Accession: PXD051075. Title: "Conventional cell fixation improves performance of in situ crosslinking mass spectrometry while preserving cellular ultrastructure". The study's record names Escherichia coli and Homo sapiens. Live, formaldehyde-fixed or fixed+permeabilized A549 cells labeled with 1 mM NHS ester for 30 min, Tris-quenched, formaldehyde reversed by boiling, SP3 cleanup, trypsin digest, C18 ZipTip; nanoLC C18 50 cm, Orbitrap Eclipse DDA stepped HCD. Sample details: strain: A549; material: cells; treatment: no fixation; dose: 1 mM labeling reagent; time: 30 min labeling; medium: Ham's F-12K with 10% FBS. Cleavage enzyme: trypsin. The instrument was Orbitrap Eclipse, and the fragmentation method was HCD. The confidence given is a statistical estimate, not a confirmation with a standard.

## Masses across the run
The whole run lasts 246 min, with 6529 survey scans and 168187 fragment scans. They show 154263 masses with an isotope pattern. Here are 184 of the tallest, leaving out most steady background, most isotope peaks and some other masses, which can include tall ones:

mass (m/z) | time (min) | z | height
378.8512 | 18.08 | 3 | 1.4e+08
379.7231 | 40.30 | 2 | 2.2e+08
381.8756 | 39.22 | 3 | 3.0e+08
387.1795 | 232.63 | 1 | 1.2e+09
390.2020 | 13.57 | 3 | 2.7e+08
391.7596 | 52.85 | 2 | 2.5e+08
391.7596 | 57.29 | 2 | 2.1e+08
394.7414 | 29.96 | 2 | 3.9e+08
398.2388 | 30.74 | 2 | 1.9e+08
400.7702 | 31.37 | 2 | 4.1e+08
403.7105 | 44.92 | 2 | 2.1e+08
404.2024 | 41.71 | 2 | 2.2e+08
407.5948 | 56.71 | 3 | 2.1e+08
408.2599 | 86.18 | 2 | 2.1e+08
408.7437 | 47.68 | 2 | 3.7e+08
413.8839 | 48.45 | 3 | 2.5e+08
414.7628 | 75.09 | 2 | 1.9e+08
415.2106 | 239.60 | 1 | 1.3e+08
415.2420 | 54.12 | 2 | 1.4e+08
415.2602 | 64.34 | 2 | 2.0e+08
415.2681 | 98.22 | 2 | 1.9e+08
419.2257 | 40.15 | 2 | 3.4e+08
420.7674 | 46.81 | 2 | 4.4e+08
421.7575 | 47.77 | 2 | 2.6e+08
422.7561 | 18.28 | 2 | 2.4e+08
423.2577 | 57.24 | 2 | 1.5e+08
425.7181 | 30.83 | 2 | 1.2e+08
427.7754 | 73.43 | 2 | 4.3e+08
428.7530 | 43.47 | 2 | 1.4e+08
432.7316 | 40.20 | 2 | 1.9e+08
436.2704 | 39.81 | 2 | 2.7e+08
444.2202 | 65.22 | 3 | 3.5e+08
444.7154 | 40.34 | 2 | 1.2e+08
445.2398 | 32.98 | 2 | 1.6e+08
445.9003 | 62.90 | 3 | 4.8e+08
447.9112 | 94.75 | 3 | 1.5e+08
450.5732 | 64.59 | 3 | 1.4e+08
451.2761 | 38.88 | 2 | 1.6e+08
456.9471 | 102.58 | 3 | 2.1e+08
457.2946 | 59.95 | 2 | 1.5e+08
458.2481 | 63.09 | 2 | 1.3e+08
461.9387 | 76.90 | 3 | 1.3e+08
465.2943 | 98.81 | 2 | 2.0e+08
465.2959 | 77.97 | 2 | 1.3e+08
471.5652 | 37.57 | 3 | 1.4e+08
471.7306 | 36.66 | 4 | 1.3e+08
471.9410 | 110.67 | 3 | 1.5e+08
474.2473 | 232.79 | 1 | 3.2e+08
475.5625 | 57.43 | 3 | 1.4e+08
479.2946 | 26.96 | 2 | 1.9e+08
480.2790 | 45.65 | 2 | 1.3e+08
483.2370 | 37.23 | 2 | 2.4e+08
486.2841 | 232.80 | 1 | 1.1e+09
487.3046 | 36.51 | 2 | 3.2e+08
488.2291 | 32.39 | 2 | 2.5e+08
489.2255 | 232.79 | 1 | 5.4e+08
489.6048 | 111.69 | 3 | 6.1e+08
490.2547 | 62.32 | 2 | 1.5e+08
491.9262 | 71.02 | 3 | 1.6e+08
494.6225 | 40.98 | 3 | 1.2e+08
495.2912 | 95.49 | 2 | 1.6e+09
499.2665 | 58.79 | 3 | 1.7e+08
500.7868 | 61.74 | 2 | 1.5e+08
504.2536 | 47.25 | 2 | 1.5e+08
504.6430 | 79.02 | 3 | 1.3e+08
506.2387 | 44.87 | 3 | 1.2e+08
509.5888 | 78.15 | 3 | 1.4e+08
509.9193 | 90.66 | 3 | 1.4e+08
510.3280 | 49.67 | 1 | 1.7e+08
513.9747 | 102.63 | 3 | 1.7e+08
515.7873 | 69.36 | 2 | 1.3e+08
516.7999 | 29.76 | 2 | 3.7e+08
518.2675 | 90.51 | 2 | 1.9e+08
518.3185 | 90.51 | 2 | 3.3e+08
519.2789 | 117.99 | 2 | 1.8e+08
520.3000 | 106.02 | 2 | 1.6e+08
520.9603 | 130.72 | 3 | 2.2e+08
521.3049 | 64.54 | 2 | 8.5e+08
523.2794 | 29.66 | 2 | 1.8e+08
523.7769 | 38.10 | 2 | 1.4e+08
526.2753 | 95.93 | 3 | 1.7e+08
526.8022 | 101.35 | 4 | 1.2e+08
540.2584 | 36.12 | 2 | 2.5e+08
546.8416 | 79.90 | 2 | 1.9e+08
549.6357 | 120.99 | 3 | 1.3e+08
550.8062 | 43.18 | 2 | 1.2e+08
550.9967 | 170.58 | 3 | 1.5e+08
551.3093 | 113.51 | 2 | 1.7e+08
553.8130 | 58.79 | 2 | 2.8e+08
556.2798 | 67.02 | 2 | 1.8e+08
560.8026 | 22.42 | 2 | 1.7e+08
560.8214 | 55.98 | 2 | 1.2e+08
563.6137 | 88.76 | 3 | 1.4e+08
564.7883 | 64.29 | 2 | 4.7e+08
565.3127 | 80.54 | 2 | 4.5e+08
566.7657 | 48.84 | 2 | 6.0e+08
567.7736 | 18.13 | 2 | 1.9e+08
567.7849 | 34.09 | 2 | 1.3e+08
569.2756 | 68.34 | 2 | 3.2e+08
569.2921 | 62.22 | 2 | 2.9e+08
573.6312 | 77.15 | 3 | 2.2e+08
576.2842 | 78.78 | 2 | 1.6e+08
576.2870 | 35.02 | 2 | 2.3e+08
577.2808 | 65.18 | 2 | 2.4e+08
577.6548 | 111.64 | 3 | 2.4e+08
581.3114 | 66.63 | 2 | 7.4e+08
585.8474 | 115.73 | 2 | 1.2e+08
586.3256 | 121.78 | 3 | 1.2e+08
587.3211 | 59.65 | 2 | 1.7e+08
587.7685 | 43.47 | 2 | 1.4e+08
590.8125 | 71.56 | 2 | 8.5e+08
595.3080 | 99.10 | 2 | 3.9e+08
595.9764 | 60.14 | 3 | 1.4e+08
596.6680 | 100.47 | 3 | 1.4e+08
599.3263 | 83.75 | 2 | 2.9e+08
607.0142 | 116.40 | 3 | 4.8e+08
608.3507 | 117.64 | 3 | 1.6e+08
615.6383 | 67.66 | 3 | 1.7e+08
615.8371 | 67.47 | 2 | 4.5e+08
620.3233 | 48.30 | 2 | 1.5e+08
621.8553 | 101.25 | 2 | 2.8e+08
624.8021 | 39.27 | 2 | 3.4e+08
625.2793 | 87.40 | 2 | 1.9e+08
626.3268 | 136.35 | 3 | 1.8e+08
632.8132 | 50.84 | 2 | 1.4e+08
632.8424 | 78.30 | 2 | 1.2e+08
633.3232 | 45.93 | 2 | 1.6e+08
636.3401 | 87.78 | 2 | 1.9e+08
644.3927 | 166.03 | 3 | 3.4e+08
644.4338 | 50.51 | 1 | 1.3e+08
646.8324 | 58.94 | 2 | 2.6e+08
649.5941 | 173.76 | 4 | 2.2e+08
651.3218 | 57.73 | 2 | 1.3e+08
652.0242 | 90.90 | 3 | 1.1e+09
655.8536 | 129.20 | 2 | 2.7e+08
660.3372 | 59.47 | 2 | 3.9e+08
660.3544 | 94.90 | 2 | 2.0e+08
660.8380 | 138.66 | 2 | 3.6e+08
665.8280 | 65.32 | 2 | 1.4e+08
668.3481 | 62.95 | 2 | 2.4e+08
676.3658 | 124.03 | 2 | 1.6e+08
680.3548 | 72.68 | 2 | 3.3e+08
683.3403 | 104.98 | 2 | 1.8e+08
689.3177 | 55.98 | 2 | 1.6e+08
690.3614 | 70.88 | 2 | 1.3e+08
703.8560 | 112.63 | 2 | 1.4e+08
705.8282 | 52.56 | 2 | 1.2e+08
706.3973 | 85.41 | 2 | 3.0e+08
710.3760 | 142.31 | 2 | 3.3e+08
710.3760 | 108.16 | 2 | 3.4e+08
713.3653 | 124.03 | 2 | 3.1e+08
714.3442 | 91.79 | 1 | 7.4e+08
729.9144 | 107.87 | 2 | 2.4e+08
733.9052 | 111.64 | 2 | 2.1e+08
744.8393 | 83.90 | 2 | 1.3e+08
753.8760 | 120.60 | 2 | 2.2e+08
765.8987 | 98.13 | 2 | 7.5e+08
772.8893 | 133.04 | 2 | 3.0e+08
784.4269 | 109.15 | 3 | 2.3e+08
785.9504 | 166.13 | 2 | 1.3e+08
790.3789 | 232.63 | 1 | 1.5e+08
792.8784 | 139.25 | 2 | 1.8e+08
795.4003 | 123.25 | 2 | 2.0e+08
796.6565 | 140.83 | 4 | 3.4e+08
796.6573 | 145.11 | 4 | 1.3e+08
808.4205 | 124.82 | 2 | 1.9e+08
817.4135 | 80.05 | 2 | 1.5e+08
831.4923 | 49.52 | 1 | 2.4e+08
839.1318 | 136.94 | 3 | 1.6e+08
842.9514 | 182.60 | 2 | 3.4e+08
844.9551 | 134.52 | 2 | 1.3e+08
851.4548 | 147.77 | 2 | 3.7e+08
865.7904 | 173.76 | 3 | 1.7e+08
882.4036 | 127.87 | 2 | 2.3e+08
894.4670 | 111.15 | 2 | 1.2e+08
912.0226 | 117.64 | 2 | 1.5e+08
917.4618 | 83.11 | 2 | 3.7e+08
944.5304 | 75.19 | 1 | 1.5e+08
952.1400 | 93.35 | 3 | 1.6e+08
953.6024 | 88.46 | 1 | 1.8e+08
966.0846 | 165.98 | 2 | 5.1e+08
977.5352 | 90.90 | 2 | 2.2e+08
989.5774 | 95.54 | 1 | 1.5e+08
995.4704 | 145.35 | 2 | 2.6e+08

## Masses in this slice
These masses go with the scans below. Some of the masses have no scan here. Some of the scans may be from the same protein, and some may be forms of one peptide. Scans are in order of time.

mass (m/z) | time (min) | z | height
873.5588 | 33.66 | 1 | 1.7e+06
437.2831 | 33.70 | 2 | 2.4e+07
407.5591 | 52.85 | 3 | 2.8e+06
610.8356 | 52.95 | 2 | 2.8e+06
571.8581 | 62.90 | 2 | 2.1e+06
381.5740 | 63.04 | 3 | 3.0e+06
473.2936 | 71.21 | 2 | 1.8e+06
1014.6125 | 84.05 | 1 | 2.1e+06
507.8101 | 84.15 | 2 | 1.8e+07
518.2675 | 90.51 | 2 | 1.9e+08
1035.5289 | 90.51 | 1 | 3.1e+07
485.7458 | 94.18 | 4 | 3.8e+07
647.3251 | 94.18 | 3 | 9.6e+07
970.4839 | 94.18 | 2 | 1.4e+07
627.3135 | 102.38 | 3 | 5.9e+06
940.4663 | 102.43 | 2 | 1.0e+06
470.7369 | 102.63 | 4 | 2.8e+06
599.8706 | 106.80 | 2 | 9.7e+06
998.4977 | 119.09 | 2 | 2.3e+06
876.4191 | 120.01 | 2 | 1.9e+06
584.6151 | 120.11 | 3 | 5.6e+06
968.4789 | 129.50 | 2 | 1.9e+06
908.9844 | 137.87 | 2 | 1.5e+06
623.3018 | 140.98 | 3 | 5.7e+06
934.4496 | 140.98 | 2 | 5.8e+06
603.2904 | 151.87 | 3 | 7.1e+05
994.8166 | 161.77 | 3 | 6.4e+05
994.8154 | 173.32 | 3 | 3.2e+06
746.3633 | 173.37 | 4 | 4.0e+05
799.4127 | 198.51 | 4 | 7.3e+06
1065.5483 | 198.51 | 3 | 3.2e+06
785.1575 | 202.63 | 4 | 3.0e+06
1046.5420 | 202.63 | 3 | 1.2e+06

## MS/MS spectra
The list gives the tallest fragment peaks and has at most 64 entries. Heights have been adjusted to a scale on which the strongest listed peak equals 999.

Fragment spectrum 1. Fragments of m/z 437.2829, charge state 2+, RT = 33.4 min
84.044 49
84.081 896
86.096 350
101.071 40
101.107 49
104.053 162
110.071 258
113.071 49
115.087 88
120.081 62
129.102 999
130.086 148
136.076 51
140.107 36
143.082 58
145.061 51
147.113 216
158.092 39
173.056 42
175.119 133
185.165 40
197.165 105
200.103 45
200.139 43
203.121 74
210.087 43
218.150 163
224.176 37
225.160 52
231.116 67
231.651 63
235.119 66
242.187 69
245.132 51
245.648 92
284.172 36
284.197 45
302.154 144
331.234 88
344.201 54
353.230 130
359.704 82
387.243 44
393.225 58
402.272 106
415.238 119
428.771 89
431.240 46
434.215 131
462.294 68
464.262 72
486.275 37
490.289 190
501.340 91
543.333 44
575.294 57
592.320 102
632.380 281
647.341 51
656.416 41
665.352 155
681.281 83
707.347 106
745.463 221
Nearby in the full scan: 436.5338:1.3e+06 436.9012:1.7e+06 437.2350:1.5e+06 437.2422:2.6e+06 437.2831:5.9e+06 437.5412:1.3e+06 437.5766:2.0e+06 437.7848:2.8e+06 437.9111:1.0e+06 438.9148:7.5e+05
Peptide: KLMVALAK
Posterior probability: 99%
Source protein: Annexin A2 (ANXA2, P07355) (or a close relative)
Identified fragments: 84.081: imm K-NH3 | 86.096: imm L/I | 101.107: a1+ | 104.053: imm M | 129.102: y1-H2O+ | 130.086: y1-NH3+ | 147.113: y1+ | 200.139: y2-H2O+ | 218.150: y2+ | 224.176: b2-H2O+ | 225.160: b2-NH3+ | 242.187: b2+ | 284.197: int(VAL) | 302.154: int(MVA) | 331.234: y3+ | 344.201: int(LMV) | 402.272: y4+ | 415.238: int(LMVA) | 428.771: prec-NH3++ | 501.340: y5+ | 543.333: b5+ | 632.380: y6+ | 656.416: b6+ | 745.463: y7+
Apparently also in the isolation window: RPVHLDQAAFR/3 at m/z 437.24, with 175.119: y1+ | 353.230: b3+ | 393.225: y3+ | 464.262: y4+ | 490.289: b4+ | 592.320: y5+ | 707.347: y6+

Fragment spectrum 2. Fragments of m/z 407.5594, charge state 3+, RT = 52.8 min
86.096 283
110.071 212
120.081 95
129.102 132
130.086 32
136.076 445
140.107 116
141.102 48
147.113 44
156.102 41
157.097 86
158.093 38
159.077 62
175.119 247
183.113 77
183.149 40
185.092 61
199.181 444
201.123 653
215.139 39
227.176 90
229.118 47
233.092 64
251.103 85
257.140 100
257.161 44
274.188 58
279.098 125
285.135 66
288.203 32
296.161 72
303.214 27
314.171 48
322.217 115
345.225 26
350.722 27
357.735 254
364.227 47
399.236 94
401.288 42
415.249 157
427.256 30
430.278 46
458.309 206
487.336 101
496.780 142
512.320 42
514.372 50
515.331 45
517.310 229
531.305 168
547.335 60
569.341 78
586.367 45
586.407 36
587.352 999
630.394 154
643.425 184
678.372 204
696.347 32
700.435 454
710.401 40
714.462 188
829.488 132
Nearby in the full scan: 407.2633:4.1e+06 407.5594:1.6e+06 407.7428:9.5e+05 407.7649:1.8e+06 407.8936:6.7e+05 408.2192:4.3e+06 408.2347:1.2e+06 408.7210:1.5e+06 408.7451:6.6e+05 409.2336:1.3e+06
Peptide: DLYDAGVK[+56.0262]RK
Posterior probability: 90%
Source protein: Annexin A2 (ANXA2, P07355) (or a close relative)
Identified fragments: 86.096: imm L/I | 129.102: y1-H2O+ | 130.086: y1-NH3+ | 136.076: imm Y | 147.113: y1+ | 201.123: a2+ | 229.118: b2+ | 303.214: y2+ | 322.217: y5++ | 357.735: y6++ | 415.249: y7++ | 487.336: y3+ | 496.780: y8++ | 586.407: y4+ | 643.425: y5+ | 714.462: y6+ | 829.488: y7+

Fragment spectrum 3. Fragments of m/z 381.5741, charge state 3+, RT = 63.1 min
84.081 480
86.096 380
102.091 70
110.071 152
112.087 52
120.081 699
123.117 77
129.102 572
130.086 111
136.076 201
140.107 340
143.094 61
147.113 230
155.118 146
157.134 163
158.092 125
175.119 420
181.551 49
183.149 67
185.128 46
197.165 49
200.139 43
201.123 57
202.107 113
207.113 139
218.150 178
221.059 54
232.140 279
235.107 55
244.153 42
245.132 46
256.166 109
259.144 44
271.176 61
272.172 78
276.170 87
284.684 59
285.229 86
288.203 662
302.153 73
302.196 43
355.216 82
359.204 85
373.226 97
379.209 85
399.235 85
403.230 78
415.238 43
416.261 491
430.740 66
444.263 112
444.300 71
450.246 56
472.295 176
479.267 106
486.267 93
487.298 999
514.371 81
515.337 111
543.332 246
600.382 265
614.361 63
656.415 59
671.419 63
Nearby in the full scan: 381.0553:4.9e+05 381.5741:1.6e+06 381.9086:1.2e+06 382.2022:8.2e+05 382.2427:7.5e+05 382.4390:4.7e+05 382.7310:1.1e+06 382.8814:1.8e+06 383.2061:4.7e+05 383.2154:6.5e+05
Compared with scan 1, the neutral mass is about 269.15 Da heavier. Recurring here: that scan's b5+ and b6+. Shifted by that mass: that scan's y1+ to 416.261 (y3+ here), y2+ to 487.298 (y4+ here), y3+ to 600.382 (y5+ here), y4+ to 671.419 (y6+ here).
Peptide: KLMVALAK[+56.0262]GR
Posterior probability: 90%
Source protein: Annexin A2 (ANXA2, P07355) (or a close relative)
Identified fragments: 84.081: imm K-NH3 | 86.096: imm L/I | 112.087: imm R-NH3 | 158.092: y1-NH3+ | 175.119: y1+ | 232.140: y2+ | 244.153: y4++ | 256.166: int(ALA) | 272.172: b5++ | 302.153: int(MVA) | 355.216: b3-H2O+ | 373.226: b3+ | 399.235: y3-NH3+ | 415.238: int(LMVA) | 416.261: y3+ | 444.300: a4+ | 472.295: b4+ | 487.298: y4+ | 515.337: a5+ | 543.332: b5+ | 600.382: y5+ | 656.415: b6+ | 671.419: y6+

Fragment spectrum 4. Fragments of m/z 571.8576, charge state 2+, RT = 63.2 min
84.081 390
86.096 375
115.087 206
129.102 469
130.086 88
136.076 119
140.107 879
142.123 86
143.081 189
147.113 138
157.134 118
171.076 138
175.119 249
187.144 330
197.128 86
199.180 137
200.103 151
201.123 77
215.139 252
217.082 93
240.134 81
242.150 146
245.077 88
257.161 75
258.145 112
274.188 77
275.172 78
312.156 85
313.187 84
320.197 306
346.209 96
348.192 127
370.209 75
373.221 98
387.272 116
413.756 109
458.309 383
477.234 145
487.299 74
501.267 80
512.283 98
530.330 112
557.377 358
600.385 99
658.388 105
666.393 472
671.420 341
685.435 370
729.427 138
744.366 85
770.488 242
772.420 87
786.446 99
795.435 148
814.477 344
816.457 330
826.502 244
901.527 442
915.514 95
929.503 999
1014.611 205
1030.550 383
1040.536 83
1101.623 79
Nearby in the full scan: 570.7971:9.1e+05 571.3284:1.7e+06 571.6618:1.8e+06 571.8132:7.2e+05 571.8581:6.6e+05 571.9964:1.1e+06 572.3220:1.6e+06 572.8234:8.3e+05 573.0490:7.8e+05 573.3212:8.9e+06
Same neutral mass as scan 3, in a different charge state and at about the same time. Shared peaks include scan 3's y1+, y4+, y5+ and y6+.
Peptide: KLMVALAK[+56.0262]GR
Posterior probability: 90%
Source protein: Annexin A2 (ANXA2, P07355) (or a close relative)
Identified fragments: 84.081: imm K-NH3 | 86.096: imm L/I | 175.119: y1+ | 320.197: b6-NH3++ | 487.299: y4+ | 600.385: y5+ | 671.420: y6+ | 770.488: y7+ | 901.527: y8+ | 1014.611: y9+

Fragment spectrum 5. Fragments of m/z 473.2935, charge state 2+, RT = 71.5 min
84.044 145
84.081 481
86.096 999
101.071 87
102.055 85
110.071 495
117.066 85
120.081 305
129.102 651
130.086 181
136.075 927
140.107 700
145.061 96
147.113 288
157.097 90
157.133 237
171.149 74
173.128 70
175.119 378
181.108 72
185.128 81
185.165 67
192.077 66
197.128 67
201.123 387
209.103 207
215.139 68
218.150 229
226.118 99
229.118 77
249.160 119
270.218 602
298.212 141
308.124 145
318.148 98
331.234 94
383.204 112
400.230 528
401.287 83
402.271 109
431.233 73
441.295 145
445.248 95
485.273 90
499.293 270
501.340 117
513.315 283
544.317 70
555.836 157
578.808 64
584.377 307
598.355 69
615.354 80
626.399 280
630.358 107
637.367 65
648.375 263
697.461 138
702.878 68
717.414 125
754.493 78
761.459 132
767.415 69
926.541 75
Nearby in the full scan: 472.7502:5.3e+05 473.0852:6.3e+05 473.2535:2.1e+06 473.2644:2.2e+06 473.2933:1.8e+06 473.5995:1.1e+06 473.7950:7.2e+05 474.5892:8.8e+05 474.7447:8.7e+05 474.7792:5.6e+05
Compared with scan 1, this peptide measures about 72.02 Da heavier. The peaks in common include that scan's y1+, y2+, y3+, y4+ and y5+. Moved by the same mass: scan 1's b5+ to 615.354.
Peptide: K[+56.0262]LM[+15.9949]VALAK
Posterior probability: 80%
Not ruled out: [+56.0262]-KLM[+15.9949]VALAK, 10%
These differ only in where the modification sits.
Source protein: Annexin A2 (ANXA2, P07355) (or a close relative)
Identified fragments for the leading candidate: 84.081: imm K-NH3 | 86.096: imm L/I | 129.102: y1-H2O+ | 130.086: y1-NH3+ | 147.113: y1+ | 157.133: a1+ | 201.123: y2-NH3+ | 218.150: y2+ | 270.218: a2+ | 298.212: b2+ | 318.148: int(M[+15.9949]VA) | 331.234: y3+ | 402.271: y4+ | 431.233: int(LM[+15.9949]VA) | 441.295: prec-CH4SO++ | 445.248: b3+ | 501.340: y5+ | 544.317: b4+ | 584.377: y6-CH4SO+ | 615.354: b5+ | 648.375: y6+ | 697.461: y7-CH4SO+ | 761.459: y7+

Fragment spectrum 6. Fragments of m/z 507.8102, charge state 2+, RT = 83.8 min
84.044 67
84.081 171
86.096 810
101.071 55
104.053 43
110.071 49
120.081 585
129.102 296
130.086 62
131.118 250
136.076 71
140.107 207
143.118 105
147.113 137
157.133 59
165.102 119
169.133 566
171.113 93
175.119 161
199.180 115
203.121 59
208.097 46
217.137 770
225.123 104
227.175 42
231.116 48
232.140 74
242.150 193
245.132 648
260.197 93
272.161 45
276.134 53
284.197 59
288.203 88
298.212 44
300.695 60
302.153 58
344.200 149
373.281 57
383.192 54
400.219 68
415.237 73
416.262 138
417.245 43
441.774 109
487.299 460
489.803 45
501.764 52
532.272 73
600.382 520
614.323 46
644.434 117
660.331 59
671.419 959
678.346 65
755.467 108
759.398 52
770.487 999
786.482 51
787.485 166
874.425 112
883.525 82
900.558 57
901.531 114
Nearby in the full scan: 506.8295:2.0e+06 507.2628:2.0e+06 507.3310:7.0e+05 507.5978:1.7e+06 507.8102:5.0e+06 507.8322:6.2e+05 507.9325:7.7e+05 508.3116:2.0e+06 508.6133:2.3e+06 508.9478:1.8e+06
Relative to scan 3, this peptide measures about 128.09 Da lighter. The peaks in common include scan 3's y1+, y2+, y3+, y4+, y5+ and y6+. Shifted by that mass: that scan's b3+ to 245.132 (b2+ here), b4+ to 344.200 (b3+ here), b5+ to 415.237 (b4+ here).
Peptide: LMVALAK[+56.0262]GR
Posterior probability: 90%
Source protein: Annexin A2 (ANXA2, P07355) (or a close relative)
Identified fragments: 86.096: imm L/I | 104.053: imm M | 143.118: int(VA-CO) | 171.113: int(VA) | 175.119: y1+ | 203.121: int(MV-CO) | 217.137: a2+ | 231.116: int(MV) | 232.140: y2+ | 242.150: int(K[+56.0262]G) | 245.132: b2+ | 284.197: int(VAL) | 300.695: y5++ | 302.153: int(MVA) | 344.200: b3+ | 415.237: b4+ | 416.262: y3+ | 487.299: y4+ | 600.382: y5+ | 671.419: y6+ | 770.487: y7+ | 901.531: y8+

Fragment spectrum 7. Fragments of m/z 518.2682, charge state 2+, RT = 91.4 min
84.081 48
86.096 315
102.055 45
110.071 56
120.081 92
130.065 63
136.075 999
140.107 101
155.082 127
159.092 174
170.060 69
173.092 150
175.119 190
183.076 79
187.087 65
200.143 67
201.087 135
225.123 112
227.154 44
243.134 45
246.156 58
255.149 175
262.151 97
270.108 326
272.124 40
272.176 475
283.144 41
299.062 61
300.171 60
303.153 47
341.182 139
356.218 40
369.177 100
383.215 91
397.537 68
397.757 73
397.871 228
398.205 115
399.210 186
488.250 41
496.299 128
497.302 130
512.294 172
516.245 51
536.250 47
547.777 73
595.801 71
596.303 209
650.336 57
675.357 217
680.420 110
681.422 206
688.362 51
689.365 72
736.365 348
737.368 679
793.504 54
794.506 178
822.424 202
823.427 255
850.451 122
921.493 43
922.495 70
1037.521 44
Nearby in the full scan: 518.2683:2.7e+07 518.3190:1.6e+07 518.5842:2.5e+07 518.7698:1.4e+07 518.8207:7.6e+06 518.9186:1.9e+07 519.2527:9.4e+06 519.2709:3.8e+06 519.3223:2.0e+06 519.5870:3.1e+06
Peptide: WISIMTER
Posterior probability: 90%
Source protein: Annexin A2 (ANXA2, P07355) (or a close relative)
Identified fragments: 86.096: imm L/I | 102.055: imm E | 159.092: imm W | 175.119: y1+ | 272.176: a2+ | 300.171: b2+ | 536.250: y4+ | 736.365: y6+

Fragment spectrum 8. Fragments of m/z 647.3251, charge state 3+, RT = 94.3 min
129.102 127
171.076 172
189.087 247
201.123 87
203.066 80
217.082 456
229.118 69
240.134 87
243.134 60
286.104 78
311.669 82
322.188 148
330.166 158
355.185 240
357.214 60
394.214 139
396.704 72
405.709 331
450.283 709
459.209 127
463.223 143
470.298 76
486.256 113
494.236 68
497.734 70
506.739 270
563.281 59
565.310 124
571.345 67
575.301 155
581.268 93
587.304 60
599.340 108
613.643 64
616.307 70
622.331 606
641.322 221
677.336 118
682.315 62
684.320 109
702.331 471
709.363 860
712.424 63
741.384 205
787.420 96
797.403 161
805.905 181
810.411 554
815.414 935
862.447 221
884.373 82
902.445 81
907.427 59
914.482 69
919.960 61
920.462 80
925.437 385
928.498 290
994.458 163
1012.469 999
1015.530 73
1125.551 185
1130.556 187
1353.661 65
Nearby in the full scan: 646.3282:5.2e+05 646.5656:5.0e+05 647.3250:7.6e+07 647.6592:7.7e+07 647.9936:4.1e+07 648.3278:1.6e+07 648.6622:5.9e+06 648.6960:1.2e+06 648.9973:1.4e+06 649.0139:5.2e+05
Peptide: TDLEKDIISDTSGDFRK
Posterior probability: 99%
Source protein: Annexin A2 (ANXA2, P07355) (or a close relative)
Identified fragments: 129.102: y1-H2O+ | 189.087: a2+ | 201.123: int(IS) | 203.066: int(SD) | 217.082: b2+ | 229.118: int(DL) | 243.134: int(LE) | 311.669: y5++ | 330.166: b3+ | 355.185: y6++ | 357.214: int(KDI) | 396.704: y7-H2O++ | 405.709: y7++ | 450.283: y3+ | 459.209: b4+ | 463.223: y8++ | 470.298: int(KDII) | 486.256: int(DLEK) | 497.734: y9-H2O++ | 506.739: y9++ | 563.281: y10++ | 565.310: y4+ | 575.301: y15+++ | 587.304: b5+ | 613.643: y16+++ | 616.307: b11++ | 622.331: y5+ | 641.322: prec-H2O+++ | 677.336: y12++ | 684.320: b6-H2O+ | 702.331: b6+ | 709.363: y6+ | 741.384: y13++ | 787.420: a7+ | 797.403: b7-H2O+ | 805.905: y14++ | 810.411: y7+ | 815.414: b7+ | 862.447: y15++ | 907.427: y8-H2O+ | 919.960: y16++ | 920.462: y16++ isotope | 925.437: y8+ | 928.498: b8+ | 994.458: y9-H2O+ | 1012.469: y9+ | 1015.530: b9+ | 1125.551: y10+ | 1130.556: b10+ | 1353.661: y12+

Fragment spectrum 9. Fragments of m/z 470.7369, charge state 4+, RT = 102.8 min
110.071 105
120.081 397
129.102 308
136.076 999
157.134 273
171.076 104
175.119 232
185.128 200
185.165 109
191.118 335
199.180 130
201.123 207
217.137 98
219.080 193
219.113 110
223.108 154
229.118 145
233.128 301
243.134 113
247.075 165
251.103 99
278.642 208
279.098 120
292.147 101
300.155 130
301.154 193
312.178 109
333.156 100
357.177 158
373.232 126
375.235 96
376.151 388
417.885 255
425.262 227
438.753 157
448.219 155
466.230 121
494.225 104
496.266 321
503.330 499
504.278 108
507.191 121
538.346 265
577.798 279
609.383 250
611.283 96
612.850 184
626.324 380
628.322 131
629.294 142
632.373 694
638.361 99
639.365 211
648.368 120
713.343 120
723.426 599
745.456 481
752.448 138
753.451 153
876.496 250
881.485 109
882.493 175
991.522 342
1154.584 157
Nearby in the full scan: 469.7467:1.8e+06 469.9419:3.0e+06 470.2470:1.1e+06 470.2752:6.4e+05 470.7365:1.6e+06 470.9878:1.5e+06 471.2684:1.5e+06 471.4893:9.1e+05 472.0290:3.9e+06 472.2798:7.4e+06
Peptide: YKSYSPYDMLESIRK
Posterior probability: 95%
Source protein: Annexin A2 (ANXA2, P07355) (or a close relative)
Identified fragments: 129.102: y1-H2O+ | 136.076: imm Y | 373.232: y6++ | 376.151: int(PYD) | 417.885: y10+++ | 438.753: y7++ | 466.230: prec-H2O++++ | 496.266: y8++ | 503.330: y4+ | 507.191: int(PYDM) | 577.798: y9++ | 611.283: b5-H2O+ | 626.324: y10++ | 629.294: b5+ | 632.373: y5+ | 745.456: y6+ | 876.496: y7+ | 991.522: y8+ | 1154.584: y9+

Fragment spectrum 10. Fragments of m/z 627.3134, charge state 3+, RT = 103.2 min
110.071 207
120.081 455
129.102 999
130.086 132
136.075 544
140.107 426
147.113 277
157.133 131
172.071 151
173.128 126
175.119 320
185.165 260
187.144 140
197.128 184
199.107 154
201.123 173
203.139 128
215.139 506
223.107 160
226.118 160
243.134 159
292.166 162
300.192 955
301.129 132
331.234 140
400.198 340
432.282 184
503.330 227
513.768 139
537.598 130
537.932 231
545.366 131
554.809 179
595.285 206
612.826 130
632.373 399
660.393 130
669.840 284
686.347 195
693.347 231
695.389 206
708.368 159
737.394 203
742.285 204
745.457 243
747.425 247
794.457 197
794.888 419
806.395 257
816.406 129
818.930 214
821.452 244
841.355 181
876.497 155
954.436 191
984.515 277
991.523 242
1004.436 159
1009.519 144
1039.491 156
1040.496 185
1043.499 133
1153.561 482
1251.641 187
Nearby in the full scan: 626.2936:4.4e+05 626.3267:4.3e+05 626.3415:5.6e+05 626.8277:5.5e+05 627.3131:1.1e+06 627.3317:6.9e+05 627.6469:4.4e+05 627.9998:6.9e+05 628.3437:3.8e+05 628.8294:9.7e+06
Same neutral mass as scan 9, at another charge and at about the same time. Recurring here: that scan's y4+, y5+, y6+, y7+ and y8+.
Peptide: YKSYSPYDMLESIRK
Posterior probability: 99%
Source protein: Annexin A2 (ANXA2, P07355) (or a close relative)
Identified fragments: 129.102: y1-H2O+ | 130.086: y1-NH3+ | 136.075: imm Y | 147.113: y1+ | 292.166: b2+ | 503.330: y4+ | 632.373: y5+ | 669.840: y11++ | 745.457: y6+ | 794.888: y13++ | 876.497: y7+ | 991.523: y8+ | 1004.436: b8+ | 1251.641: y10+

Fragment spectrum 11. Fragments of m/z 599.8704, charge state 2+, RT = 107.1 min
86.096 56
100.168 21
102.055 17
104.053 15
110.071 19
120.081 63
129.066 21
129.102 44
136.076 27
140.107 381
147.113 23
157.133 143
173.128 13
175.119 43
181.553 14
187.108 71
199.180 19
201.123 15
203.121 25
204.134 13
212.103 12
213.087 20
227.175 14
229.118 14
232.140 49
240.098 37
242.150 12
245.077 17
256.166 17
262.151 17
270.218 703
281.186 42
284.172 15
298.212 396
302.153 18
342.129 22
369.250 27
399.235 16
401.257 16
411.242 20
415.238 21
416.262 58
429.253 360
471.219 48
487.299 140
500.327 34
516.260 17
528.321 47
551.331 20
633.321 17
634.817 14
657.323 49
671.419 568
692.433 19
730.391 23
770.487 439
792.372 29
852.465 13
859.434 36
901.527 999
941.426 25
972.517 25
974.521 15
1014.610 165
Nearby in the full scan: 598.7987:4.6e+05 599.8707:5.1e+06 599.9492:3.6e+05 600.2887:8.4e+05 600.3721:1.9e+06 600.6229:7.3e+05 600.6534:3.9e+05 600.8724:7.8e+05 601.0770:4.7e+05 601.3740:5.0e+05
Against scan 4, this peptide measures about 56.03 Da heavier. Shared peaks include scan 4's y1+, y4+, y6+, y7+, y8+ and y9+.
Peptide: K[+56.0262]LMVALAK[+56.0262]GR
Posterior probability: 90%
Source protein: Annexin A2 (ANXA2, P07355) (or a close relative)
Identified fragments: 86.096: imm L/I | 104.053: imm M | 157.133: a1+ | 175.119: y1+ | 232.140: y2+ | 242.150: int(K[+56.0262]G) | 256.166: int(AK[+56.0262]) | 270.218: a2+ | 281.186: b2-NH3+ | 298.212: b2+ | 302.153: int(MVA) | 369.250: int(LAK[+56.0262]) | 399.235: y3-NH3+ | 401.257: a3+ | 411.242: b3-H2O+ | 415.238: int(LMVA) | 416.262: y3+ | 429.253: b3+ | 487.299: y4+ | 500.327: a4+ | 528.321: b4+ | 671.419: y6+ | 770.487: y7+ | 901.527: y8+ | 1014.610: y9+

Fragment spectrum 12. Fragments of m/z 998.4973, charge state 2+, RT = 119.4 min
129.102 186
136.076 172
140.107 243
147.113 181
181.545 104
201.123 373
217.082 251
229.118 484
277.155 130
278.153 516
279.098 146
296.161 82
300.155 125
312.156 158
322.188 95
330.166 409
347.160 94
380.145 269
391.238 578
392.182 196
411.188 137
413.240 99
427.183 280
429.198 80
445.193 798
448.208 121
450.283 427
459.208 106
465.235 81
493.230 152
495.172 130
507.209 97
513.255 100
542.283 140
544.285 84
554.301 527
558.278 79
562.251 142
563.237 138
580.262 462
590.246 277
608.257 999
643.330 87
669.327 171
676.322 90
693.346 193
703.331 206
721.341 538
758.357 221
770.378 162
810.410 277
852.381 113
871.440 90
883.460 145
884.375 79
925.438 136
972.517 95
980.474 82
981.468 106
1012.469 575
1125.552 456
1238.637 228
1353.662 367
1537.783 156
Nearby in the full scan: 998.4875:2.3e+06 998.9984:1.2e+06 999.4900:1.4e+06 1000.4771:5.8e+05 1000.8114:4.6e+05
Against scan 8, this peptide measures about 56.03 Da heavier. The peaks in common include scan 8's b3+, b4+, y3+, y7+, y8+, y9+, y10+ and y12+. Moved by the same mass: scan 8's b5+ to 643.330, b6+ to 758.357, b7+ to 871.440.
Peptide: TDLEK[+56.0262]DIISDTSGDFRK
Posterior probability: 90%
Source protein: Annexin A2 (ANXA2, P07355) (or a close relative)
Identified fragments: 129.102: y1-H2O+ | 147.113: y1+ | 217.082: b2+ | 312.156: b3-H2O+ | 330.166: b3+ | 411.188: int(EK[+56.0262]D-H2O) | 413.240: int(K[+56.0262]DI) | 429.198: int(EK[+56.0262]D) | 450.283: y3+ | 459.208: b4+ | 542.283: int(DLEK[+56.0262]) | 643.330: b5+ | 758.357: b6+ | 810.410: y7+ | 871.440: b7+ | 925.438: y8+ | 1012.469: y9+ | 1125.552: y10+ | 1238.637: y11+ | 1353.662: y12+ | 1537.783: y13+

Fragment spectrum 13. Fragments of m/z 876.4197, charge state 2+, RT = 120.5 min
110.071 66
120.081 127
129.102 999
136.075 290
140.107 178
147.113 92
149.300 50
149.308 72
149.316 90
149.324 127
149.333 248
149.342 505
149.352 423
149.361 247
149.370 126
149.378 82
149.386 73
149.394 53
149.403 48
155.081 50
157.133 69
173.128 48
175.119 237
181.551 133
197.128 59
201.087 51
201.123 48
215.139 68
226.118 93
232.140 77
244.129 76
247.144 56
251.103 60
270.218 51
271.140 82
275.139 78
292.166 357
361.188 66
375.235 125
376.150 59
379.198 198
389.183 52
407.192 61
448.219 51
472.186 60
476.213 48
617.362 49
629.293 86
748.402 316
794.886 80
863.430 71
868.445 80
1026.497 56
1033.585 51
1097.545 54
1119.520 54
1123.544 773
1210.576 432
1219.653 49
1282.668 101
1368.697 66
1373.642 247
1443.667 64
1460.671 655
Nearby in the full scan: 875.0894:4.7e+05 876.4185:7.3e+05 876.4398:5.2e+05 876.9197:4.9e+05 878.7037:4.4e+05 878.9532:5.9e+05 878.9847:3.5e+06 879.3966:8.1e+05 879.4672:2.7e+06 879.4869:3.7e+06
Against scan 10, this peptide measures about 128.09 Da lighter. The peaks in common include that scan's b2+. Shifted by that mass: that scan's y4+ to 375.235 (y3+ here), y6+ to 617.362 (y5+ here), y7+ to 748.402 (y6+ here), y8+ to 863.430 (y7+ here), y10+ to 1123.544 (y9+ here).
Peptide: YKSYSPYDMLESIR
Posterior probability: 99%
Source protein: Annexin A2 (ANXA2, P07355) (or a close relative)
Identified fragments: 136.075: imm Y | 173.128: int(SI-CO) | 175.119: y1+ | 201.123: int(SI) | 251.103: int(SY) | 275.139: b2-NH3+ | 292.166: b2+ | 361.188: b3-H2O+ | 375.235: y3+ | 376.150: int(PYD) | 379.198: b3+ | 617.362: y5+ | 629.293: b5+ | 748.402: y6+ | 794.886: y13++ | 863.430: y7+ | 1026.497: y8+ | 1123.544: y9+ | 1210.576: y10+ | 1373.642: y11+ | 1460.671: y12+

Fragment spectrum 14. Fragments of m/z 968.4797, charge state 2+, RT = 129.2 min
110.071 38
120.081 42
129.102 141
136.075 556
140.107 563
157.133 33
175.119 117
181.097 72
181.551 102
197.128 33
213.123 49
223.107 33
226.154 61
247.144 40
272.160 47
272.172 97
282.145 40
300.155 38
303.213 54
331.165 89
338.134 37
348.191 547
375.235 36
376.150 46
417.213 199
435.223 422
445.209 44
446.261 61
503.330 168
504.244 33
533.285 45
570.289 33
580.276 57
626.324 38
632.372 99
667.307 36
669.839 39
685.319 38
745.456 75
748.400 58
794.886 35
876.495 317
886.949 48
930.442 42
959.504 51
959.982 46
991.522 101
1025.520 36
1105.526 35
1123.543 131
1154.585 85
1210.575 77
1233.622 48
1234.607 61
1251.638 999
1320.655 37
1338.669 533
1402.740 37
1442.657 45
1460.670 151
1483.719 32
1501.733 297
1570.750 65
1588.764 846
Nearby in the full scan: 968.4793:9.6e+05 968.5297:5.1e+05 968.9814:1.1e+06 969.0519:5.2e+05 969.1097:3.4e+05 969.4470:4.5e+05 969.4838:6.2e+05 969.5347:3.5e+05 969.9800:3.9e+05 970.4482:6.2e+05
Relative to scan 9, the neutral mass is about 56.03 Da heavier. The peaks in common include that scan's y4+, y5+, y6+, y7+, y8+, y9+ and y10++. Shifted by that mass: that scan's b5+ to 685.319.
Peptide: YK[+56.0262]SYSPYDMLESIRK
Posterior probability: 90%
Source protein: Annexin A2 (ANXA2, P07355) (or a close relative)
Identified fragments: 129.102: y1-H2O+ | 136.075: imm Y | 272.160: int(K[+56.0262]S) | 303.213: y2+ | 331.165: b2-NH3+ | 338.134: int(SYS) | 348.191: b2+ | 376.150: int(PYD) | 417.213: b3-H2O+ | 435.223: b3+ | 503.330: y4+ | 580.276: b4-H2O+ | 626.324: y10++ | 632.372: y5+ | 667.307: b5-H2O+ | 669.839: y11++ | 685.319: b5+ | 745.456: y6+ | 794.886: y13++ | 876.495: y7+ | 886.949: y14++ | 991.522: y8+ | 1154.585: y9+ | 1233.622: y10-H2O+ | 1234.607: y10-NH3+ | 1251.638: y10+ | 1320.655: y11-H2O+ | 1338.669: y11+ | 1483.719: y12-H2O+ | 1501.733: y12+ | 1570.750: y13-H2O+ | 1588.764: y13+

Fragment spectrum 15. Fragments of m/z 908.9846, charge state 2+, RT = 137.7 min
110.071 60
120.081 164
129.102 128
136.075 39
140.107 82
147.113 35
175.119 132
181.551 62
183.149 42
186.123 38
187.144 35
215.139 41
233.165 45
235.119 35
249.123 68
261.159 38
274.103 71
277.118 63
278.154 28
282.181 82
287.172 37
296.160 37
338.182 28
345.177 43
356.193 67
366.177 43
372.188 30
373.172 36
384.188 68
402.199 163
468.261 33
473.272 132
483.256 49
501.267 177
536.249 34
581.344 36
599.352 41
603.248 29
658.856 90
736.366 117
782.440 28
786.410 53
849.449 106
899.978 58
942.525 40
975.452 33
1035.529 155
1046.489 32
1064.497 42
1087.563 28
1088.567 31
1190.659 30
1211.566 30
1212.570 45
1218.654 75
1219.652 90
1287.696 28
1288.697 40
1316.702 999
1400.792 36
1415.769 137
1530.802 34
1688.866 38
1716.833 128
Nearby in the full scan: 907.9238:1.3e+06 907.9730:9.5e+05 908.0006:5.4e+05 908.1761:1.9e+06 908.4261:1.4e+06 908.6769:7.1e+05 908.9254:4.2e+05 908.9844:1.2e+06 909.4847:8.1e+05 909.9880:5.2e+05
Compared with scan 7, this peptide measures about 781.43 Da heavier. The peaks in common include that scan's y1+, y4+ and y6+.
Peptide: KGTDVPK[+56.0262]WISIMTER
Posterior probability: 90%
Source protein: Annexin A2 (ANXA2, P07355) (or a close relative)
Identified fragments: 175.119: y1+ | 186.123: b2+ | 274.103: int(GTD) | 282.181: int(PK[+56.0262]) | 287.172: b3+ | 373.172: int(GTDV) | 384.188: b4-H2O+ | 402.199: b4+ | 468.261: int(PK[+56.0262]W) | 473.272: a5+ | 483.256: b5-H2O+ | 501.267: b5+ | 536.249: y4+ | 581.344: int(PK[+56.0262]WI) | 658.856: y10++ | 736.366: y6+ | 782.440: b7+ | 849.449: y7+ | 899.978: prec-H2O++ | 1035.529: y8+ | 1219.652: y9+ | 1316.702: y10+ | 1415.769: y11+ | 1530.802: y12+ | 1688.866: y14+

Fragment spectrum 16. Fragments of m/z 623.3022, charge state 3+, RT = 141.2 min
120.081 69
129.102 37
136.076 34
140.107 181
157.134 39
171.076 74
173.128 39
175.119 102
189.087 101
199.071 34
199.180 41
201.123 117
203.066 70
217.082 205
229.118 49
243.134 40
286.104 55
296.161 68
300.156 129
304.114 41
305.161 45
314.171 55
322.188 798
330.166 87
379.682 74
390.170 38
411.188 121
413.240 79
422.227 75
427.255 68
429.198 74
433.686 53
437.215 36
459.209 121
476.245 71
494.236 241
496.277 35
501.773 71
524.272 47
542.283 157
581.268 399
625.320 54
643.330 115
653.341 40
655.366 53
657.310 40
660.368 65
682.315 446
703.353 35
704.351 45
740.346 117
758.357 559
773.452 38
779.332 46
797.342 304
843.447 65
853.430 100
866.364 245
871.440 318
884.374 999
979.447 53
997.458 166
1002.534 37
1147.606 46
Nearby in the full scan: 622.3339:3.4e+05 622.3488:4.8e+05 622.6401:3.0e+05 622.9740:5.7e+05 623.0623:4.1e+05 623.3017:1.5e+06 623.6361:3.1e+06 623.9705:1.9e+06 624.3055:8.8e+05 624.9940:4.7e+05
Relative to scan 12, this peptide measures about 128.10 Da lighter. The peaks in common include that scan's b2+, b3+, b4+, b5+, b6+ and b7+. Shifted by that mass: scan 12's y3+ to 322.188 (y2+ here), y7+ to 682.315 (y6+ here), y8+ to 797.342 (y7+ here), y9+ to 884.374 (y8+ here), y10+ to 997.458 (y9+ here).
Peptide: TDLEK[+56.0262]DIISDTSGDFR
Posterior probability: 90%
Source protein: Annexin A2 (ANXA2, P07355) (or a close relative)
Identified fragments: 120.081: imm F | 173.128: int(IS-CO) | 175.119: y1+ | 189.087: a2+ | 199.071: b2-H2O+ | 201.123: int(IS) | 203.066: int(SD) | 217.082: b2+ | 229.118: int(DL) | 243.134: int(LE) | 286.104: int(SDT-H2O) | 296.161: int(EK[+56.0262]-H2O) | 300.156: int(K[+56.0262]D) | 304.114: int(SDT) | 305.161: y2-NH3+ | 314.171: int(EK[+56.0262]) | 322.188: y2+ | 330.166: b3+ | 379.682: b6++ | 390.170: y7-H2O++ | 411.188: int(EK[+56.0262]D-H2O) | 413.240: int(K[+56.0262]DI) | 427.255: int(LEK[+56.0262]) | 429.198: int(EK[+56.0262]D) | 433.686: y8-H2O++ | 437.215: y3+ | 459.209: b4+ | 494.236: y4+ | 542.283: int(DLEK[+56.0262]) | 581.268: y5+ | 625.320: b5-H2O+ | 643.330: b5+ | 682.315: y6+ | 740.346: b6-H2O+ | 758.357: b6+ | 779.332: y7-H2O+ | 797.342: y7+ | 843.447: a7+ | 853.430: b7-H2O+ | 866.364: y8-H2O+ | 871.440: b7+ | 884.374: y8+ | 979.447: y9-H2O+ | 997.458: y9+

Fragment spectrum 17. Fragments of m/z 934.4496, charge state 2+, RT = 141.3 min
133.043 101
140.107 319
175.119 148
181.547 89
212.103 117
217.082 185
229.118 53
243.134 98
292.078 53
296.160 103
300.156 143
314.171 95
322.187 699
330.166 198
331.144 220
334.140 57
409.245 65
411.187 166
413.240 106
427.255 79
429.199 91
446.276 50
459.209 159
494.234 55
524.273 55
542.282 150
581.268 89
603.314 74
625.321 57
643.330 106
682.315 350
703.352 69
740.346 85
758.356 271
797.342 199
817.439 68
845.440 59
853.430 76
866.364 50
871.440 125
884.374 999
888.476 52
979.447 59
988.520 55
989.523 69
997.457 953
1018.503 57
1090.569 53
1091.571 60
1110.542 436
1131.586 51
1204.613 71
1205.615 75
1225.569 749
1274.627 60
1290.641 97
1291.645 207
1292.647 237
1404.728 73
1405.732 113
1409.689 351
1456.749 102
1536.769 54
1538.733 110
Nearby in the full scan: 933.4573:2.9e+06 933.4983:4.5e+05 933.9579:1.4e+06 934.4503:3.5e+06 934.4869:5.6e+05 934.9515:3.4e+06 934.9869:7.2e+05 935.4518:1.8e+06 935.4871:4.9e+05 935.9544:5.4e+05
Same neutral mass as scan 16, at another charge and at about the same time. Recurring here: that scan's y1+, y2+, y4+, y5+, y6+, y7+, y8+ and y9+.
Peptide: TDLEK[+56.0262]DIISDTSGDFR
Posterior probability: 90%
Source protein: Annexin A2 (ANXA2, P07355) (or a close relative)
Identified fragments: 175.119: y1+ | 217.082: b2+ | 229.118: int(DL) | 243.134: int(LE) | 296.160: int(EK[+56.0262]-H2O) | 300.156: int(K[+56.0262]D) | 314.171: int(EK[+56.0262]) | 322.187: y2+ | 330.166: b3+ | 409.245: int(LEK[+56.0262]-H2O) | 411.187: int(EK[+56.0262]D-H2O) | 413.240: int(K[+56.0262]DI) | 427.255: int(LEK[+56.0262]) | 429.199: int(EK[+56.0262]D) | 459.209: b4+ | 494.234: y4+ | 542.282: int(DLEK[+56.0262]) | 581.268: y5+ | 625.321: b5-H2O+ | 643.330: b5+ | 682.315: y6+ | 740.346: b6-H2O+ | 758.356: b6+ | 797.342: y7+ | 853.430: b7-H2O+ | 866.364: y8-H2O+ | 871.440: b7+ | 884.374: y8+ | 979.447: y9-H2O+ | 997.457: y9+ | 1110.542: y10+ | 1225.569: y11+ | 1409.689: y12+ | 1538.733: y13+

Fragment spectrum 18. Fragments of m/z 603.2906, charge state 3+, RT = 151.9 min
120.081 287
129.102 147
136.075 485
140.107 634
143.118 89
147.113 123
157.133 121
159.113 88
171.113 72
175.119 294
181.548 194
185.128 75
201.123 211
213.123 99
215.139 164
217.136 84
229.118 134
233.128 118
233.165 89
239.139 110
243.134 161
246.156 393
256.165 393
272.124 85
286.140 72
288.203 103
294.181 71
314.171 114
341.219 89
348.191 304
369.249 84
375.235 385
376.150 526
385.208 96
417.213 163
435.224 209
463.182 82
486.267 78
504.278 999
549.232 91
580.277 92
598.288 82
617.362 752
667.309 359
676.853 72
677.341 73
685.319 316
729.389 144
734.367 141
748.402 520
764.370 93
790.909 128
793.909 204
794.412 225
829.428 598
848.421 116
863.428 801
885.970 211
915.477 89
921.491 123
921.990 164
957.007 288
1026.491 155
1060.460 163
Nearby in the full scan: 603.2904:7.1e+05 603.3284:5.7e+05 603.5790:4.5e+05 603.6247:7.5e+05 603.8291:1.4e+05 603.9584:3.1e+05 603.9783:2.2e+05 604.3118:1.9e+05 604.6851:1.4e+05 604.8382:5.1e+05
Compared with scan 13, this peptide measures about 56.03 Da heavier. Recurring here: scan 13's y1+, y3+, y5+, y6+, y7+ and y8+. Shifted by that mass: scan 13's b2+ to 348.191, b3+ to 435.224, b5+ to 685.319.
Peptide: YK[+56.0262]SYSPYDMLESIR
Posterior probability: 80%
Source protein: Annexin A2 (ANXA2, P07355) (or a close relative), if the peptide is right
Identified fragments: 136.075: imm Y | 175.119: y1+ | 201.123: int(SI) | 215.139: int(LE-CO) | 243.134: int(LE) | 288.203: y2+ | 348.191: b2+ | 375.235: y3+ | 376.150: int(PYD) | 417.213: b3-H2O+ | 435.224: b3+ | 463.182: int(SPYD) | 486.267: y4-H2O+ | 504.278: y4+ | 580.277: b4-H2O+ | 598.288: b4+ | 617.362: y5+ | 667.309: b5-H2O+ | 685.319: b5+ | 748.402: y6+ | 863.428: y7+ | 1026.491: y8+ | 1060.460: b8+

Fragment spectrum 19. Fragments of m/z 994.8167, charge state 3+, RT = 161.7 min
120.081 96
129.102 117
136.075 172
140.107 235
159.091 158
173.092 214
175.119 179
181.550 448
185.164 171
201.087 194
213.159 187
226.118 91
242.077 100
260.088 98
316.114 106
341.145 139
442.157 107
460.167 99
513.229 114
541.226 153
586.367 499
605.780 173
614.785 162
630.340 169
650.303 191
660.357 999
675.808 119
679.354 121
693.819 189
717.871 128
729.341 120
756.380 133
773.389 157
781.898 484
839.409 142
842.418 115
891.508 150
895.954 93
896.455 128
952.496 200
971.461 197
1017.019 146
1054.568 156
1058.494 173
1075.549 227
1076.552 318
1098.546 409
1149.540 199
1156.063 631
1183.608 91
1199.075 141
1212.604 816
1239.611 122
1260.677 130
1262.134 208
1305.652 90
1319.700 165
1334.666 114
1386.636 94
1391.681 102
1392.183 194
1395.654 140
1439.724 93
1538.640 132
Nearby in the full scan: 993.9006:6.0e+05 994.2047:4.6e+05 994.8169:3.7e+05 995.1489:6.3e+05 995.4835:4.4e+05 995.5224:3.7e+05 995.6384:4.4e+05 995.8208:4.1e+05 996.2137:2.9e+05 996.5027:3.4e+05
Peptide: AEDGSVIDYELIDQDARDLYDAGVK[+56.0262]R
Posterior probability: 75%
Source protein: Annexin A2 (ANXA2, P07355), if the peptide is right
Identified fragments: 136.075: imm Y | 173.092: a2+ | 175.119: y1+ | 185.164: int(VI-CO) | 201.087: b2+ | 213.159: int(VI) | 242.077: int(DGS-H2O) | 260.088: int(DGS) | 316.114: b3+ | 442.157: b5-H2O+ | 460.167: b5+ | 541.226: b6-H2O+ | 586.367: y5+ | 660.357: y11++ | 717.871: y12++ | 773.389: y13-NH3++ | 781.898: y13++ | 839.409: y14++ | 895.954: y15++ | 896.455: y15++ isotope | 952.496: y16++ | 1017.019: y17++ | 1075.549: y9-NH3+ | 1098.546: y18++ | 1156.063: y19++ | 1212.604: y20++ | 1262.134: y21++ | 1305.652: y22++ | 1319.700: y11+ | 1391.681: y24++ | 1392.183: y24++ isotope | 1395.654: b25-H2O++

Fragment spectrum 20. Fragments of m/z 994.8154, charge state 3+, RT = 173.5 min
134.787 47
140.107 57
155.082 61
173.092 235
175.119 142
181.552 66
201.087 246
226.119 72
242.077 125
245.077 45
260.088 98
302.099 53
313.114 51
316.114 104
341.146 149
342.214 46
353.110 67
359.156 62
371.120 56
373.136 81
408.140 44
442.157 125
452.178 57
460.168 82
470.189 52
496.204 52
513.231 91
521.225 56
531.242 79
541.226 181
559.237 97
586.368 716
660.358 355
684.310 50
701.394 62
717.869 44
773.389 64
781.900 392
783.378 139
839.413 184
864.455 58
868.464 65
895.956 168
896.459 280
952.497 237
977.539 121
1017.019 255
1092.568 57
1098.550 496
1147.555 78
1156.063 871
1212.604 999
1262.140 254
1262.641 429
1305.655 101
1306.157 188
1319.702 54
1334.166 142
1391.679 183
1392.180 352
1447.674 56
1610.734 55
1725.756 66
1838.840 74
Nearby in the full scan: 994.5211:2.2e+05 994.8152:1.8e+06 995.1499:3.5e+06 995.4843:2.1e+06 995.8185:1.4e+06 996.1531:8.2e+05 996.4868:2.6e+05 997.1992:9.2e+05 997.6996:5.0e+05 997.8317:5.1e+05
Peptide: AEDGSVIDYELIDQDARDLYDAGVK[+56.0262]R
Posterior probability: 90%
Source protein: Annexin A2 (ANXA2, P07355)
Identified fragments: 173.092: a2+ | 175.119: y1+ | 201.087: b2+ | 242.077: int(DGS-H2O) | 245.077: int(ED) | 260.088: int(DGS) | 302.099: int(EDG) | 316.114: b3+ | 342.214: y2-NH3+ | 359.156: int(DGSV) | 373.136: b4+ | 408.140: int(DYE) | 442.157: b5-H2O+ | 460.168: b5+ | 521.225: int(IDYE) | 531.242: a6+ | 541.226: b6-H2O+ | 559.237: b6+ | 586.368: y5+ | 660.358: y11++ | 701.394: y6+ | 717.869: y12++ | 773.389: y13-NH3++ | 781.900: y13++ | 839.413: y14++ | 864.455: y7+ | 895.956: y15++ | 896.459: y15++ isotope | 952.497: y16++ | 977.539: y8+ | 1017.019: y17++ | 1092.568: y9+ | 1098.550: y18++ | 1147.555: y19-NH3++ | 1156.063: y19++ | 1212.604: y20++ | 1262.140: y21++ | 1262.641: y21++ isotope | 1305.655: y22++ | 1306.157: y22++ isotope | 1319.702: y11+ | 1334.166: y23++ | 1391.679: y24++ | 1392.180: y24++ isotope

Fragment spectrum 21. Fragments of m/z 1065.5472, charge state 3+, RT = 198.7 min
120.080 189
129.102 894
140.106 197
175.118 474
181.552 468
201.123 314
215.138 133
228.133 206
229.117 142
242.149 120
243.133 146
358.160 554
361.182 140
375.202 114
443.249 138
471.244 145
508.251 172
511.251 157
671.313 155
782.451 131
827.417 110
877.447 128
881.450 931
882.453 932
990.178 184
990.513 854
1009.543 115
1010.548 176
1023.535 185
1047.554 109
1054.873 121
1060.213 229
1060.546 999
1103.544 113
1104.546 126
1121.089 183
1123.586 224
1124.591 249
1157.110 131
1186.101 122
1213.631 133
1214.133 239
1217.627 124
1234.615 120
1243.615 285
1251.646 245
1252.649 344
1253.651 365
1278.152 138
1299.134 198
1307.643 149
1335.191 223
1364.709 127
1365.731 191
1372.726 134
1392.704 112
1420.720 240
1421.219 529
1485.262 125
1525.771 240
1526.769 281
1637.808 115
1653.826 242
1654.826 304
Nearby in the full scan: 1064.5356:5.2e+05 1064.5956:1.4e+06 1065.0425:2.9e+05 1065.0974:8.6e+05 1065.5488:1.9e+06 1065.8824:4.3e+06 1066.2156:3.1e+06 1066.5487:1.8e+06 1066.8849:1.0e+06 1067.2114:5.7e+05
Peptide: EVKGDLENAFLNLVQC[+57.0215]IQNKPLYFADR
Posterior probability: 90%
Source protein: Annexin A2 (ANXA2, P07355)
Identified fragments: 120.080: imm F | 175.118: y1+ | 201.123: a2+ | 229.117: b2+ | 358.160: int(DLE) | 361.182: y3+ | 375.202: int(FLN) | 508.251: y4+ | 511.251: b5-H2O+ | 671.313: y5+ | 881.450: y7+ | 882.453: y7+ isotope | 1009.543: y8+ | 1123.586: y9+ | 1124.591: y9+ isotope | 1234.615: y10-NH3+ | 1251.646: y10+ | 1252.649: y10+ isotope | 1253.651: b22-H2O++ | 1335.191: b23-H2O++

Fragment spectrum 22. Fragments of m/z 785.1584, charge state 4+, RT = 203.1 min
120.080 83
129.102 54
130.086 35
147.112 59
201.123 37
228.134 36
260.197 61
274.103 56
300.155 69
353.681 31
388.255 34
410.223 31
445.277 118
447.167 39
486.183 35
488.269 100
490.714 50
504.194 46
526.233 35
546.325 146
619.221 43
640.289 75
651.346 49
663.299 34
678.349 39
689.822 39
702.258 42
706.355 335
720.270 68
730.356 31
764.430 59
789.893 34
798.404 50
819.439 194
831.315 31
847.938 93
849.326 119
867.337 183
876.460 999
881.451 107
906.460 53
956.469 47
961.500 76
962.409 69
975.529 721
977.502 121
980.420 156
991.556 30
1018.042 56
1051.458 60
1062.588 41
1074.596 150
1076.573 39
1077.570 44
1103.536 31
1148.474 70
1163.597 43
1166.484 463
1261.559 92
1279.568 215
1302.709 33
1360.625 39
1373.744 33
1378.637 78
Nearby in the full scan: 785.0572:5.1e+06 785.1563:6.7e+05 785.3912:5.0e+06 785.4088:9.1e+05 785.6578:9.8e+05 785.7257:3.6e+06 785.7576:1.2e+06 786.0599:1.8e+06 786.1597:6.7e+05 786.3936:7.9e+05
Peptide: EVKGDLENAFLNLVQCIQNKPLYFADR
Posterior probability: 60%
Source protein: Annexin A2 (ANXA2, P07355), if the peptide is right
Identified fragments: 120.080: imm F | 201.123: a2+ | 789.893: y13-NH3++ | 798.404: y13++ | 847.938: y14++ | 881.451: y7+ | 956.469: b9+ | 961.500: y16++ | 1018.042: y17++ | 1103.536: b10+

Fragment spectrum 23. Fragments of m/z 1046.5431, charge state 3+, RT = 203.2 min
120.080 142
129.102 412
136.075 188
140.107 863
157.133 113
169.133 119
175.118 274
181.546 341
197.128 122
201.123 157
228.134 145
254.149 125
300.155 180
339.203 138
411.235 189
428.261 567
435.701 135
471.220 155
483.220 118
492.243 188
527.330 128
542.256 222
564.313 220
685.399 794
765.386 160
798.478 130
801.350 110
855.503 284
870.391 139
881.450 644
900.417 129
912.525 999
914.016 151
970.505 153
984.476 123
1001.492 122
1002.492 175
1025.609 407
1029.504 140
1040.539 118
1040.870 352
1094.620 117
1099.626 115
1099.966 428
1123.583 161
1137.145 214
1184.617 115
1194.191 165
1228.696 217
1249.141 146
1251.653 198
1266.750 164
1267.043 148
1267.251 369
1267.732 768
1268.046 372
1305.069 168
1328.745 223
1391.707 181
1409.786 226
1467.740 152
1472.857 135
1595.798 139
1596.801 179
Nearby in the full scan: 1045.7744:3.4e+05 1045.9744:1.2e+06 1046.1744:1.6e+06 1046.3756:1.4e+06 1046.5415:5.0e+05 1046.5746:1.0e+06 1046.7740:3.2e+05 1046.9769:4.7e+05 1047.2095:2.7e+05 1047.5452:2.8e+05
Against scan 21, this peptide measures about 57.01 Da lighter. The peaks in common include scan 21's y1+, y7+, y9+ and y10+.
Peptide: EVKGDLENAFLNLVQCIQNKPLYFADR
Posterior probability: 60%
Source protein: Annexin A2 (ANXA2, P07355), if the peptide is right
Identified fragments: 120.080: imm F | 136.075: imm Y | 175.118: y1+ | 201.123: a2+ | 339.203: b3-H2O+ | 881.450: y7+ | 970.505: y25+++ | 1040.539: prec-H2O+++ | 1040.870: prec-NH3+++ | 1123.583: y9+ | 1251.653: y10+ | 1467.740: y12+ | 1595.798: y13+ | 1596.801: y13+ isotope

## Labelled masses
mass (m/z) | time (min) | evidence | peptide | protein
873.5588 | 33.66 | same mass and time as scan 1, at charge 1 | KLMVALAK | ANXA2 (or a close relative)
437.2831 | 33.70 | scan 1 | KLMVALAK | ANXA2 (or a close relative)
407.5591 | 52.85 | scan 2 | DLYDAGVK[+56.0262]RK | ANXA2 (or a close relative)
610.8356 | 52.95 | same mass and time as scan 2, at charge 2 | DLYDAGVK[+56.0262]RK | ANXA2 (or a close relative)
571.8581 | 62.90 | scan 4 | KLMVALAK[+56.0262]GR | ANXA2 (or a close relative)
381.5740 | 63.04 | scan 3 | KLMVALAK[+56.0262]GR | ANXA2 (or a close relative)
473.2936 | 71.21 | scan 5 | K[+56.0262]LM[+15.9949]VALAK (site uncertain) | ANXA2 (or a close relative)
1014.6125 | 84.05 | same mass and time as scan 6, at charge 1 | LMVALAK[+56.0262]GR | ANXA2 (or a close relative)
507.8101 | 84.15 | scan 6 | LMVALAK[+56.0262]GR | ANXA2 (or a close relative)
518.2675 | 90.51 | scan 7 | WISIMTER | ANXA2 (or a close relative)
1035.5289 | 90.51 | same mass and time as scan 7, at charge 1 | WISIMTER | ANXA2 (or a close relative)
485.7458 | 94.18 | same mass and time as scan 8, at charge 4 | TDLEKDIISDTSGDFRK | ANXA2 (or a close relative)
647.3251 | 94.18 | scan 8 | TDLEKDIISDTSGDFRK | ANXA2 (or a close relative)
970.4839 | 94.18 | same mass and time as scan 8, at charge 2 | TDLEKDIISDTSGDFRK | ANXA2 (or a close relative)
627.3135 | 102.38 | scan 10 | YKSYSPYDMLESIRK | ANXA2 (or a close relative)
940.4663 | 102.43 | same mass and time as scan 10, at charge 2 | YKSYSPYDMLESIRK | ANXA2 (or a close relative)
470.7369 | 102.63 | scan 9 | YKSYSPYDMLESIRK | ANXA2 (or a close relative)
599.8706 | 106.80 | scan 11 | K[+56.0262]LMVALAK[+56.0262]GR | ANXA2 (or a close relative)
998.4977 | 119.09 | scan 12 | TDLEK[+56.0262]DIISDTSGDFRK | ANXA2 (or a close relative)
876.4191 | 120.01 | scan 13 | YKSYSPYDMLESIR | ANXA2 (or a close relative)
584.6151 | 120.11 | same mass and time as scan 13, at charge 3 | YKSYSPYDMLESIR | ANXA2 (or a close relative)
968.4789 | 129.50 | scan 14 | YK[+56.0262]SYSPYDMLESIRK | ANXA2 (or a close relative)
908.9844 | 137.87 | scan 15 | KGTDVPK[+56.0262]WISIMTER | ANXA2 (or a close relative)
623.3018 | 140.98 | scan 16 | TDLEK[+56.0262]DIISDTSGDFR | ANXA2 (or a close relative)
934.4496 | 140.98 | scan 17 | TDLEK[+56.0262]DIISDTSGDFR | ANXA2 (or a close relative)
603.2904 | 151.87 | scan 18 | YK[+56.0262]SYSPYDMLESIR (uncertain) | ANXA2 (or a close relative), if the peptide is right
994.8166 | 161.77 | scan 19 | AEDGSVIDYELIDQDARDLYDAGVK[+56.0262]R (uncertain) | ANXA2, if the peptide is right
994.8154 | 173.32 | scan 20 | AEDGSVIDYELIDQDARDLYDAGVK[+56.0262]R | ANXA2
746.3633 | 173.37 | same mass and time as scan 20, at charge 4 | AEDGSVIDYELIDQDARDLYDAGVK[+56.0262]R | ANXA2
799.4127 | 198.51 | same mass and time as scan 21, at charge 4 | EVKGDLENAFLNLVQC[+57.0215]IQNKPLYFADR | ANXA2
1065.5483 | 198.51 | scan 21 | EVKGDLENAFLNLVQC[+57.0215]IQNKPLYFADR | ANXA2
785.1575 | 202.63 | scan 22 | EVKGDLENAFLNLVQCIQNKPLYFADR (uncertain) | ANXA2, if the peptide is right
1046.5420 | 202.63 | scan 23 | EVKGDLENAFLNLVQCIQNKPLYFADR (uncertain) | ANXA2, if the peptide is right

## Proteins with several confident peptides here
- Scans 1, 2, 3, 4, 5, 6, 7, 8, 9, 10, 11, 12, 13, 14, 15, 16, 17, 20 and 21: 12 peptides of Annexin A2 (ANXA2, P07355). These scans cover residues 153-178, 180-220 and 232-273 of its 339 residues. 10 of the peptides could also come from a close relative. Scans 18, 19, 22 and 23 may belong here too.